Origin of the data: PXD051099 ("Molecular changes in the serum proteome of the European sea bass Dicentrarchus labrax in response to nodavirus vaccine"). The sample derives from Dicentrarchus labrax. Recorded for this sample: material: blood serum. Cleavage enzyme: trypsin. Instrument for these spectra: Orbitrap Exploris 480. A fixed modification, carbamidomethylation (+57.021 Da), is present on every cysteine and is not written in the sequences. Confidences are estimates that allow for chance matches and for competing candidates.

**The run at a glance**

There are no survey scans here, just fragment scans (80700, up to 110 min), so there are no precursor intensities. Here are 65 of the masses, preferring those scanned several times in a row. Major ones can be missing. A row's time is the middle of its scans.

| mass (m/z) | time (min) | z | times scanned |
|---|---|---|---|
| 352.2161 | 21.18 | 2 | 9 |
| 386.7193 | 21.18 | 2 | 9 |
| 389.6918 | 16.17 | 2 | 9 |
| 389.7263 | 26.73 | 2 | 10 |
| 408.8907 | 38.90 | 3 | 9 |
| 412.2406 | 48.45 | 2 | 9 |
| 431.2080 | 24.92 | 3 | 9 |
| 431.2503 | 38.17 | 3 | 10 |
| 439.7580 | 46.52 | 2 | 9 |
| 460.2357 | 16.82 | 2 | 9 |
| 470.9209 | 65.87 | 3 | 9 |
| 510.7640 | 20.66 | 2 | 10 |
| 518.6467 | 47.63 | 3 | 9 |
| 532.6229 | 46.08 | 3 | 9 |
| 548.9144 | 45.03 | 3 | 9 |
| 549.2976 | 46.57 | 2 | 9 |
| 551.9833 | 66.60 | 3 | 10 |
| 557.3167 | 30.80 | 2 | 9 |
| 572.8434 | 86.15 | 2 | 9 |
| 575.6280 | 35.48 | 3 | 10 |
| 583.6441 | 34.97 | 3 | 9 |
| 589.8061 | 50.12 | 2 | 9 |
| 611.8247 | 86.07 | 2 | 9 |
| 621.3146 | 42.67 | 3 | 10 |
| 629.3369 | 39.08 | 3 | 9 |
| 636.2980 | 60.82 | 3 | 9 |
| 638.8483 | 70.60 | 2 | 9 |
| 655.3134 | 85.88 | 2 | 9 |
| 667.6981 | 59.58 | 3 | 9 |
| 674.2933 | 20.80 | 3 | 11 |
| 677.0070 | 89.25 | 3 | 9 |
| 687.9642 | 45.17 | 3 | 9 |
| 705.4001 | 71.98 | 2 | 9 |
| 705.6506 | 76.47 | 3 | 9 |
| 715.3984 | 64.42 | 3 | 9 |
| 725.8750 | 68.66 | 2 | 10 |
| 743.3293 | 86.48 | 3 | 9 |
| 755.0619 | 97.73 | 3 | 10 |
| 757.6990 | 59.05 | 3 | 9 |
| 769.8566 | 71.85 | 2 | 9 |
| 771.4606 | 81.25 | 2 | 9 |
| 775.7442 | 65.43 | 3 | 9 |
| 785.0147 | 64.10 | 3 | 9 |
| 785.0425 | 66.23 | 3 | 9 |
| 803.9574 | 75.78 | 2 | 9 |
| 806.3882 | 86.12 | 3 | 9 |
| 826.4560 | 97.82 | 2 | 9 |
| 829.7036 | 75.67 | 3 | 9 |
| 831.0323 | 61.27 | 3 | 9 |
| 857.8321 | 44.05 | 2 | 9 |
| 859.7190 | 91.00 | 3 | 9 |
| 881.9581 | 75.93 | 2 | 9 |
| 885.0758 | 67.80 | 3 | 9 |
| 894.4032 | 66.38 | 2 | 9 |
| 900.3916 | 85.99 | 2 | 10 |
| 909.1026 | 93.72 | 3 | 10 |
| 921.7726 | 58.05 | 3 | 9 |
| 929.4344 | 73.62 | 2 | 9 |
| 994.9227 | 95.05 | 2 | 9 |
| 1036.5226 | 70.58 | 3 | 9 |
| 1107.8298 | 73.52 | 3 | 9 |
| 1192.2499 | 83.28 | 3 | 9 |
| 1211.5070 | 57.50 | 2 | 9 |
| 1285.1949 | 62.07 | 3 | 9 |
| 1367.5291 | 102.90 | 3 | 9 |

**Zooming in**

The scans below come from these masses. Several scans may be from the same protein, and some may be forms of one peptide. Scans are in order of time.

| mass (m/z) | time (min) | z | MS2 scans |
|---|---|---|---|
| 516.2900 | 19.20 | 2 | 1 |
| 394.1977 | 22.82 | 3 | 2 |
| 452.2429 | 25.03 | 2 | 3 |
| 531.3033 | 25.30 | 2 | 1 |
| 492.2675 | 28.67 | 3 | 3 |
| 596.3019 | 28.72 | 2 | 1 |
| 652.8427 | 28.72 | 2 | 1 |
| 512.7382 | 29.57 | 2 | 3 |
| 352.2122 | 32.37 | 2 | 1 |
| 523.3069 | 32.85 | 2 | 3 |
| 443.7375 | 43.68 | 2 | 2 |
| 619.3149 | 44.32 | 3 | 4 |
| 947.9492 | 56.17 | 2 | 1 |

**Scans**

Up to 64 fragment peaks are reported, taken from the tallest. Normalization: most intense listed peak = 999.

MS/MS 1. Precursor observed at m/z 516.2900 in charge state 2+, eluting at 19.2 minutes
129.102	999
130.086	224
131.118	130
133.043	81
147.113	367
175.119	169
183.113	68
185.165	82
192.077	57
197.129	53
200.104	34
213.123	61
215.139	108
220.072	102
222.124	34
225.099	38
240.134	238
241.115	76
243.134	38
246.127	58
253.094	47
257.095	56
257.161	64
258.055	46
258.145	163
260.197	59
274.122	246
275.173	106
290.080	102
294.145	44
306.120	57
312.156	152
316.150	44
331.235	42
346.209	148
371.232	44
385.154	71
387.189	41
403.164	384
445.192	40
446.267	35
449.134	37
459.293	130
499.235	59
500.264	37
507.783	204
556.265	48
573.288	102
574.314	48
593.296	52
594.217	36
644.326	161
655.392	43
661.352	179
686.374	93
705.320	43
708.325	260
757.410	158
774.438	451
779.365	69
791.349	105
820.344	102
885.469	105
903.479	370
Annotated peaks: 147.113 = y1; 275.173 = y2; 346.209 = y3; 459.293 = y4; 574.314 = y5; 661.352 = y6; 774.438 = y7; 903.479 = y8; 258.145 = b2; 371.232 = b3; 573.288 = b5; 686.374 = b6; 757.410 = b7; 885.469 = b8; 129.102 = y1-H2O; 130.086 = y1-NH3; 257.161 = y2-H2O; 644.326 = y6-NH3; 240.134 = b2-H2O; 556.265 = b5-NH3; 507.783 = precursor-NH3++; 200.104 = int AQ; 215.139 = int EL-CO; 243.134 = int EL; 316.150 = int LSD; 387.189 = int SDIA; 445.192 = int ELSD
Sequences that fit: {"KELSDIAQK": "99%"}
Source protein: Fructose-bisphosphate aldolase (ALDOAA, E6ZH34)

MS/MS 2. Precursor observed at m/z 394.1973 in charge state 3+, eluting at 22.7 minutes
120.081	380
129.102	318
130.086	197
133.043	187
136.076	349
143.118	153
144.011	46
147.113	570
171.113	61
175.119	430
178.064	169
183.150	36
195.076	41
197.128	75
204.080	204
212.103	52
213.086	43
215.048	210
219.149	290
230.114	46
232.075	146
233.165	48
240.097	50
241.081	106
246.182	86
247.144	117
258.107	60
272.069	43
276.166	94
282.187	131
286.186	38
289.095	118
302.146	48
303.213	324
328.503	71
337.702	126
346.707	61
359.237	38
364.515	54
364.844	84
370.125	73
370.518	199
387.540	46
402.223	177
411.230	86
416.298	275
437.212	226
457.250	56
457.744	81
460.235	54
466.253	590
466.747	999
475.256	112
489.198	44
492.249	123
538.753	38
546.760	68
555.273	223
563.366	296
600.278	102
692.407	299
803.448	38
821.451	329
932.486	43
Annotated peaks: 175.119 = y1; 303.213 = y2; 416.298 = y3; 563.366 = y4; 282.187 = y4++; 692.407 = y5; 346.707 = y5++; 821.451 = y6; 411.230 = y6++; 475.256 = y7++; 555.273 = y8++; 370.518 = y8+++; 232.075 = b2; 286.186 = y2-NH3; 337.702 = y5-H2O++; 803.448 = y6-H2O; 402.223 = y6-H2O++; 932.486 = y7-NH3; 466.253 = y7-H2O++; 466.747 = y7-NH3++; 546.760 = y8-NH3++; 204.080 = a2; 230.114 = int QE-CO; 240.097 = int QE-H2O; 258.107 = int QE; 289.095 = int CQ; 120.081 = imm(F); 133.043 = imm(C(cam))
Sequences that fit: {"ACQEEFIKR": "99%"}
Source protein: Fructose-bisphosphate aldolase (ALDOAA, E6ZH34)

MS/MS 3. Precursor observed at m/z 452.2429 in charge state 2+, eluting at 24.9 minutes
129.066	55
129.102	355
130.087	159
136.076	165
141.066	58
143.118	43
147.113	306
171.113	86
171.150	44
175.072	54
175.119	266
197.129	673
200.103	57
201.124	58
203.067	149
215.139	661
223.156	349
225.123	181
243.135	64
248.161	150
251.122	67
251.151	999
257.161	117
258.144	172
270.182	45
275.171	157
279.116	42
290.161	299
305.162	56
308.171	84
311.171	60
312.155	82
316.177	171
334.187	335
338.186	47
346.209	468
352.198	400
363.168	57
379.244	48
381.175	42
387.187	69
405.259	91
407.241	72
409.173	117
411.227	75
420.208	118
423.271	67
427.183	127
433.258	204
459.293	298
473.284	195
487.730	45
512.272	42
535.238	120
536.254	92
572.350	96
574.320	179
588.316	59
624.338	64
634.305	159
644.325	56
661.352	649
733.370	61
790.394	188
Compared with scan 1, this peptide measures about 128.09 Da lighter. Recurring here: that scan's y1, y2, y3, y4, y5 and y6. Shifted by that mass: scan 1's b3 to 243.135 (b2 here).
Annotated peaks: 147.113 = y1; 275.171 = y2; 346.209 = y3; 459.293 = y4; 574.320 = y5; 661.352 = y6; 243.135 = b2; 129.102 = y1-H2O; 130.087 = y1-NH3; 257.161 = y2-H2O; 258.144 = y2-NH3; 644.325 = y6-NH3; 225.123 = b2-H2O; 312.155 = b3-H2O; 427.183 = b4-H2O; 215.139 = a2; 387.187 = int SDIA
Sequences that fit: {"ELSDIAQK": "99%"}
Source protein: Fructose-bisphosphate aldolase (ALDOAA, E6ZH34)

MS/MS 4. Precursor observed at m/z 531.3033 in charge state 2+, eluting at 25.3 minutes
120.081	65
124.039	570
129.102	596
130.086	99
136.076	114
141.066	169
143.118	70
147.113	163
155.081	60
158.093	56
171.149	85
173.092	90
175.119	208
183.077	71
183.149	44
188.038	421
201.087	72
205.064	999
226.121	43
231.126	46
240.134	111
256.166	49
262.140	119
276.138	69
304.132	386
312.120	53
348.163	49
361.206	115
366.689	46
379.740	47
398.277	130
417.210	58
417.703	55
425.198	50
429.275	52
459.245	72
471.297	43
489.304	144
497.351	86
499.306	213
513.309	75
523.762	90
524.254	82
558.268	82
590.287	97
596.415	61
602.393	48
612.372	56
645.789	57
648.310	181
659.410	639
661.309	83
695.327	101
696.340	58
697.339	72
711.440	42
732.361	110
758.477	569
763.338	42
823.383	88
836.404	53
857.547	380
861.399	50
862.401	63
Annotated peaks: 147.113 = y1; 262.140 = y2; 361.206 = y3; 489.304 = y4; 602.393 = y5; 659.410 = y6; 758.477 = y7; 379.740 = y7++; 857.547 = y8; 429.275 = y8++; 205.064 = b2; 304.132 = b3; 129.102 = y1-H2O; 130.086 = y1-NH3; 471.297 = y4-H2O; 141.066 = b2-CH4SO; 240.134 = b3-CH4SO; 276.138 = a3; 499.306 = precursor-CH4SO++; 256.166 = int VVG; 398.277 = int VGIK
Sequences that fit: {"GM(ox)VVGIKVDK": "99%"}
Source protein: Fructose-bisphosphate aldolase (ALDOAA, E6ZH34)
Likely co-fragmented peptide: EAEAAMFHR, charge 2, m/z 531.24; its peaks: 175.119 = y1; 201.087 = b2; 459.245 = y3; 590.287 = y4; 732.361 = y6; 861.399 = y7

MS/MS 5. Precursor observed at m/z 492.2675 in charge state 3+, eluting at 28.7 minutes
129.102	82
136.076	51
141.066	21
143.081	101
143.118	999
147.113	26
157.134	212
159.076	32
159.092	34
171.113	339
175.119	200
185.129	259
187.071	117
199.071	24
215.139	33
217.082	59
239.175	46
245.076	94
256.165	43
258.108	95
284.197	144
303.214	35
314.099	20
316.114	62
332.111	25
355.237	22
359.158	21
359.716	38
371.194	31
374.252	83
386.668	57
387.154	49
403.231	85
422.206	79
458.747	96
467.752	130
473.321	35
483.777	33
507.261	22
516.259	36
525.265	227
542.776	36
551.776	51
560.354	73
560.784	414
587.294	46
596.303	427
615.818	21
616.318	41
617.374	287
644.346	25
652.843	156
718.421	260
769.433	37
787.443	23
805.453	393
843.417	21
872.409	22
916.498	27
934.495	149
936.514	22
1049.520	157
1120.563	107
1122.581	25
Annotated peaks: 175.119 = y1; 303.214 = y2; 374.252 = y3; 473.321 = y4; 560.354 = y5; 617.374 = y6; 718.421 = y7; 359.716 = y7++; 805.453 = y8; 403.231 = y8++; 934.495 = y9; 467.752 = y9++; 1049.520 = y10; 525.265 = y10++; 1120.563 = y11; 560.784 = y11++; 596.303 = y12++; 652.843 = y13++; 171.113 = b2; 284.197 = b3; 355.237 = b4; 787.443 = y8-H2O; 458.747 = y9-H2O++; 516.259 = y10-H2O++; 551.776 = y11-H2O++; 587.294 = y12-H2O++; 143.118 = a2; 141.066 = int TG-H2O; 143.081 = int AA; 157.134 = int LA-CO; 159.076 = int TG; 185.129 = int LA; 187.071 = int AD; 199.071 = int ES-H2O; 217.082 = int ES; 245.076 = int DE; 256.165 = int LAA; 258.108 = int AAD; 314.099 = int DES-H2O; 316.114 = int ADE; 332.111 = int DES; 371.194 = int LAAD; 387.154 = int AADE
Sequences that fit: {"GILAADESTGSVAKR": "99%"}
Source protein: Fructose-bisphosphate aldolase (ALDOAA, E6ZH34)

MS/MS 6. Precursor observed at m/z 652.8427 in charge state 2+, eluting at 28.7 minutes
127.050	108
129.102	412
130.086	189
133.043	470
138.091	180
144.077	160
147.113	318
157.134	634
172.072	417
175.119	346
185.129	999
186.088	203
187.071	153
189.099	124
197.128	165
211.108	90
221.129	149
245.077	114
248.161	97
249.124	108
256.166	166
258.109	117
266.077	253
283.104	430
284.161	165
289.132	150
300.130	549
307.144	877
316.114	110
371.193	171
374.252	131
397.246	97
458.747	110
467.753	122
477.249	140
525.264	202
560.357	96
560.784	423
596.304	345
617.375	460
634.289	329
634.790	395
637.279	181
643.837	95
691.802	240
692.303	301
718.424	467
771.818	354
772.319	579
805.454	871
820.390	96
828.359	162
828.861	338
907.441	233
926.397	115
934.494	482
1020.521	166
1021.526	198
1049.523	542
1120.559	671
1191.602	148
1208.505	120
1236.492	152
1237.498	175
Relative to scan 5, this peptide measures about 170.11 Da lighter. The peaks in common include scan 5's y8, y9, y9++, y10, y10++, y11, y11++ and y12++. Moved by the same mass: scan 5's b4 to 185.129 (b2 here).
Annotated peaks: 175.119 = y1; 374.252 = y3; 560.357 = y5; 617.375 = y6; 718.424 = y7; 805.454 = y8; 934.494 = y9; 467.753 = y9++; 1049.523 = y10; 525.264 = y10++; 1120.559 = y11; 560.784 = y11++; 1191.602 = y12; 596.304 = y12++; 185.129 = b2; 256.166 = b3; 371.193 = b4; 458.747 = y9-H2O++; 157.134 = a2; 643.837 = precursor-H2O++; 187.071 = int AD; 245.077 = int DE; 258.109 = int AAD; 316.114 = int ADE
Sequences that fit: {"LAADESTGSVAKR": "99%"}
Source protein: Fructose-bisphosphate aldolase (ALDOAA, E6ZH34)

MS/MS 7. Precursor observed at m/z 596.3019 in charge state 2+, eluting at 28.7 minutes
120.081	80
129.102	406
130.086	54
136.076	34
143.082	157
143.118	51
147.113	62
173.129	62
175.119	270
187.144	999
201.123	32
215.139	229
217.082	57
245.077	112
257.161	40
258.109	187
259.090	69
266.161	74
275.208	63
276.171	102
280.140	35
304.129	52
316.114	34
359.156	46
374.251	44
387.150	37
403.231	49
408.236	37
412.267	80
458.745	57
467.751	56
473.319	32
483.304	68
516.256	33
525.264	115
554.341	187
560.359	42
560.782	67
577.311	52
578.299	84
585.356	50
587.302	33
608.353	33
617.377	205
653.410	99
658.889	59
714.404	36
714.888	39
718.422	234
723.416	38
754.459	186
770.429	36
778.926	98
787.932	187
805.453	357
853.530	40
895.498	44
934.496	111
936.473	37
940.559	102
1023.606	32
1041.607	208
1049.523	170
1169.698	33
Relative to scan 6, this peptide measures about 113.08 Da lighter. Shared peaks include that scan's y6, y7, y8, y9, y9++, y10, y10++ and y11++. Moved by the same mass: scan 6's b3 to 143.082 (b2 here), b4 to 258.109 (b3 here).
Annotated peaks: 175.119 = y1; 374.251 = y3; 473.319 = y4; 617.377 = y6; 718.422 = y7; 805.453 = y8; 403.231 = y8++; 934.496 = y9; 467.751 = y9++; 1049.523 = y10; 525.264 = y10++; 560.782 = y11++; 143.082 = b2; 258.109 = b3; 387.150 = b4; 458.745 = y9-H2O++; 516.256 = y10-H2O++; 359.156 = a4; 587.302 = precursor-H2O++; 316.114 = int ADE
Sequences that fit: {"AADESTGSVAKR": "99%"}
Source protein: Fructose-bisphosphate aldolase (ALDOAA, E6ZH34)

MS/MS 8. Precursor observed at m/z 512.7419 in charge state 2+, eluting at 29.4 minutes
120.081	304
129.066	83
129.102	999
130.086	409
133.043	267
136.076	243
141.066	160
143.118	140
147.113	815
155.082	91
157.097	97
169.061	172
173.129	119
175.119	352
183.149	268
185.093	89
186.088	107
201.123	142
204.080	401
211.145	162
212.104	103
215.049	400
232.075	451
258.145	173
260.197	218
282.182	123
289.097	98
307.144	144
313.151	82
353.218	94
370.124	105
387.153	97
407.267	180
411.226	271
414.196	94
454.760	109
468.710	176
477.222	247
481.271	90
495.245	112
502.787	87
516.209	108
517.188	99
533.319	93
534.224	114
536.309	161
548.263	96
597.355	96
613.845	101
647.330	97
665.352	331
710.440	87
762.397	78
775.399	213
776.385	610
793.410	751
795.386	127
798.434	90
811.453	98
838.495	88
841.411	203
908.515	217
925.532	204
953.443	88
Compared with scan 2, the neutral mass is about 156.10 Da lighter. Shared peaks include scan 2's b2. Moved by the same mass: that scan's y2 to 147.113 (y1 here), y3 to 260.197 (y2 here), y4 to 407.267 (y3 here), y5 to 536.309 (y4 here), y6 to 665.352 (y5 here).
Annotated peaks: 147.113 = y1; 260.197 = y2; 407.267 = y3; 536.309 = y4; 665.352 = y5; 793.410 = y6; 953.443 = y7; 477.222 = y7++; 232.075 = b2; 129.102 = y1-H2O; 130.086 = y1-NH3; 775.399 = y6-H2O; 776.385 = y6-NH3; 468.710 = y7-NH3++; 204.080 = a2; 289.097 = int CQ; 387.153 = int QEE; 534.224 = int QEEF; 120.081 = imm(F); 133.043 = imm(C(cam))
Sequences that fit: {"ACQEEFIK": "99%"}
Source protein: Fructose-bisphosphate aldolase (ALDOAA, E6ZH34)

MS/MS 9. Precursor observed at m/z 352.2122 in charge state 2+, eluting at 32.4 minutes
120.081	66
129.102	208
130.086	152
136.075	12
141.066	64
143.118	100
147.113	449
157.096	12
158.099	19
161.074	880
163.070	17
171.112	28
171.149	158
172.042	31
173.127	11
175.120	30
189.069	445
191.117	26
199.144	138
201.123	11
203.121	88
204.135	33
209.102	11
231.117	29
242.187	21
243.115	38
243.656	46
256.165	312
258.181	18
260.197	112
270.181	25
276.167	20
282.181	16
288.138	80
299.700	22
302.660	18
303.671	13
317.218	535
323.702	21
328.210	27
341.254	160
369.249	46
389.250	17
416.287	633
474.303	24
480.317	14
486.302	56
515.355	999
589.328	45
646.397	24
Annotated peaks: 147.113 = y1; 260.197 = y2; 317.218 = y3; 416.287 = y4; 515.355 = y5; 258.181 = y5++; 646.397 = y6; 323.702 = y6++; 189.069 = b2; 288.138 = b3; 129.102 = y1-H2O; 130.086 = y1-NH3; 242.187 = y2-H2O; 161.074 = a2; 143.118 = int GI-CO; 157.096 = int VG; 171.112 = int GI; 171.149 = int VV-CO; 199.144 = int VV; 203.121 = int MV-CO; 231.117 = int MV; 256.165 = int VVG; 270.181 = int VGI; 369.249 = int VVGI
Sequences that fit: {"GMVVGIK": "99%"}
Source protein: Fructose-bisphosphate aldolase (ALDOAA, E6ZH34)

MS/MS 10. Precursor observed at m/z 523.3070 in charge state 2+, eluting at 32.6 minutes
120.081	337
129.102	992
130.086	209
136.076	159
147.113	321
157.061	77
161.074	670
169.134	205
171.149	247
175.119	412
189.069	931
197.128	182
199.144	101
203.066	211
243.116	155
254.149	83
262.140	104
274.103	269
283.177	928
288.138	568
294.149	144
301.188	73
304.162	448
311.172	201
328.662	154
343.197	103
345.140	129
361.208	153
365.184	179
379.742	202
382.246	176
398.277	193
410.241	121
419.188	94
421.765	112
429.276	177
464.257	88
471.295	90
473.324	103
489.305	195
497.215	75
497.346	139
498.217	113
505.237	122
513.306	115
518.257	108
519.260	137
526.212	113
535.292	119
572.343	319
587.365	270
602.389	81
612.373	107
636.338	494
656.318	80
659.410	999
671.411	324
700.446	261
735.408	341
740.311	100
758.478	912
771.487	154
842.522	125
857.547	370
Against scan 4, the neutral mass is about 15.99 Da lighter. Recurring here: scan 4's y3, y4, y5, y6, y7, y7++, y8 and y8++. Shifted by that mass: scan 4's b2 to 189.069, b3 to 288.138.
Annotated peaks: 147.113 = y1; 262.140 = y2; 361.208 = y3; 489.305 = y4; 602.389 = y5; 659.410 = y6; 758.478 = y7; 379.742 = y7++; 857.547 = y8; 429.276 = y8++; 189.069 = b2; 288.138 = b3; 129.102 = y1-H2O; 130.086 = y1-NH3; 343.197 = y3-H2O; 471.295 = y4-H2O; 161.074 = a2; 398.277 = int VGIK
Sequences that fit: {"GMVVGIKVDK": "99%"}
Source protein: Fructose-bisphosphate aldolase (ALDOAA, E6ZH34)

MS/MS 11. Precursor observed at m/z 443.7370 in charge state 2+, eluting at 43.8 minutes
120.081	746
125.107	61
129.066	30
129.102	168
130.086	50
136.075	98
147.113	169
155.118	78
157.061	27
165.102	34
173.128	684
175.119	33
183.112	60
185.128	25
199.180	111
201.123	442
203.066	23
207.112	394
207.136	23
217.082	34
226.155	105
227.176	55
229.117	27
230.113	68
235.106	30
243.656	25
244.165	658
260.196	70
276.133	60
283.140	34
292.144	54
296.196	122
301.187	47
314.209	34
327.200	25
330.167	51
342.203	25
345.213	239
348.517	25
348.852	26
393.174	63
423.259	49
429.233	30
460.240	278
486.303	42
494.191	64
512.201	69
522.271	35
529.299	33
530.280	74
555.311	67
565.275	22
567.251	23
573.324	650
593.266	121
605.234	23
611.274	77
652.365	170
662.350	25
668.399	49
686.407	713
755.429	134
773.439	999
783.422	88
Annotated peaks: 147.113 = y1; 260.196 = y2; 423.259 = y3; 652.365 = y5; 235.106 = b2; 129.102 = y1-H2O; 130.086 = y1-NH3; 207.112 = a2; 120.081 = imm(F); 136.075 = imm(Y)
Sequences that fit: {"SFTQYLK": "75%"}
Source protein: Fructose-bisphosphate aldolase (ALDOAA, E6ZH34), if the peptide is right

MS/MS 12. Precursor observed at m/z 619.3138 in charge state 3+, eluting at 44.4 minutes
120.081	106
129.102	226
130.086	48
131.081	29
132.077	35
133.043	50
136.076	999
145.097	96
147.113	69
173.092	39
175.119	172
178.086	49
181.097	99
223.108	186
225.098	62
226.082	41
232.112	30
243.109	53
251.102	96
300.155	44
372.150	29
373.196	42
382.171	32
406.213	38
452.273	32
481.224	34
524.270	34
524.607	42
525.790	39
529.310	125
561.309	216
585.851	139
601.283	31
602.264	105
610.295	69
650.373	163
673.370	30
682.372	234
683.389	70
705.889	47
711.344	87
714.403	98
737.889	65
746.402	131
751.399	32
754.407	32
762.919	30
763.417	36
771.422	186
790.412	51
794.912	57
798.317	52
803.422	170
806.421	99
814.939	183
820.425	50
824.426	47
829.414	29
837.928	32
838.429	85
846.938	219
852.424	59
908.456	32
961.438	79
Annotated peaks: 175.119 = y1; 452.273 = y8++; 525.790 = y9++; 561.309 = y10++; 682.372 = y12++; 746.402 = y13++; 803.422 = y14++; 846.938 = y15++; 251.102 = b2; 529.310 = y10-CH4SO++; 650.373 = y12-CH4SO++; 673.370 = y12-H2O++; 714.403 = y13-CH4SO++; 737.889 = y13-NH3++; 771.422 = y14-CH4SO++; 794.912 = y14-NH3++; 814.939 = y15-CH4SO++; 837.928 = y15-H2O++; 838.429 = y15-NH3++; 223.108 = a2; 145.097 = int TA-CO; 173.092 = int TA; 243.109 = int NQ; 372.150 = int NQE; 136.076 = imm(Y)
Sequences that fit: {"YSNQEIAM(ox)STVTALRR": "99%"}
Source protein: Fructose-bisphosphate aldolase (ALDOAA, E6ZH34)

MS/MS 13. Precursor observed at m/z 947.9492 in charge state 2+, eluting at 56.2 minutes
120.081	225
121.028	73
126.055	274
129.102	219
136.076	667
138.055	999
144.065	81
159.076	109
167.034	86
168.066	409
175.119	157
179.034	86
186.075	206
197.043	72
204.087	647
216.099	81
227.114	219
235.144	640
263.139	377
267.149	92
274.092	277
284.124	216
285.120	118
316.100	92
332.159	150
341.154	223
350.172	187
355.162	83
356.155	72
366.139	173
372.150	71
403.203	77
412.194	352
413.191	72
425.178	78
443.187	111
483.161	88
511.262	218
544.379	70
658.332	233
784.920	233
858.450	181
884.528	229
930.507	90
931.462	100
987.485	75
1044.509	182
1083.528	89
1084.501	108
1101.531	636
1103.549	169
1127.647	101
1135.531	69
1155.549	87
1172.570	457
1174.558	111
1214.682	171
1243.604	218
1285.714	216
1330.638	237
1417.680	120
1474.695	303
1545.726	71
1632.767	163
Annotated peaks: 227.114 = y2; 341.154 = y3; 412.194 = y4; 511.262 = y5; 658.332 = y6; 858.450 = y8; 987.485 = y9; 1044.509 = y10; 1101.531 = y11; 1172.570 = y12; 1243.604 = y13; 1330.638 = y14; 1417.680 = y15; 1474.695 = y16; 1545.726 = y17; 1632.767 = y18; 263.139 = b2; 350.172 = b3; 1083.528 = y11-H2O; 1084.501 = y11-NH3; 1155.549 = y12-NH3; 332.159 = b3-H2O; 403.203 = b4-H2O; 235.144 = a2; 159.076 = int SA; 216.099 = int SAG; 120.081 = imm(F); 136.076 = imm(Y)
Sequences that fit: {"YVSAGSSAAGGESLFVANHA": "99%"}
Source protein: Fructose-bisphosphate aldolase (ALDOAA, E6ZH34)

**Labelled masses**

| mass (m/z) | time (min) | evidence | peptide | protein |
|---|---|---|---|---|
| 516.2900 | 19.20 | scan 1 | KELSDIAQK | ALDOAA |
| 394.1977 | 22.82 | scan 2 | ACQEEFIKR | ALDOAA |
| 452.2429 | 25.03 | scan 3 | ELSDIAQK | ALDOAA |
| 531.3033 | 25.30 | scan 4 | GM(ox)VVGIKVDK | ALDOAA |
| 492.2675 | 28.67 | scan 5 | GILAADESTGSVAKR | ALDOAA |
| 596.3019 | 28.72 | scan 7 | AADESTGSVAKR | ALDOAA |
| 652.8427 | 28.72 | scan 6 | LAADESTGSVAKR | ALDOAA |
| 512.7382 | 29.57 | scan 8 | ACQEEFIK | ALDOAA |
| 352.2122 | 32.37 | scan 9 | GMVVGIK | ALDOAA |
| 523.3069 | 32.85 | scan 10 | GMVVGIKVDK | ALDOAA |
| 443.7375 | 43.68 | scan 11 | SFTQYLK (uncertain) | ALDOAA, if the peptide is right |
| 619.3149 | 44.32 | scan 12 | YSNQEIAM(ox)STVTALRR | ALDOAA |
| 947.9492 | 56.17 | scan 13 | YVSAGSSAAGGESLFVANHA | ALDOAA |

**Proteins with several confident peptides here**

- Scans 1, 2, 3, 4, 5, 6, 7, 8, 9, 10, 12 and 13: 11 peptides of Fructose-bisphosphate aldolase (ALDOAA, E6ZH34). These scans cover residues 14-22, 29-43, 102-111, 244-259, 323-331 and 343-362 of its 363 residues. Scan 11 may belong here too.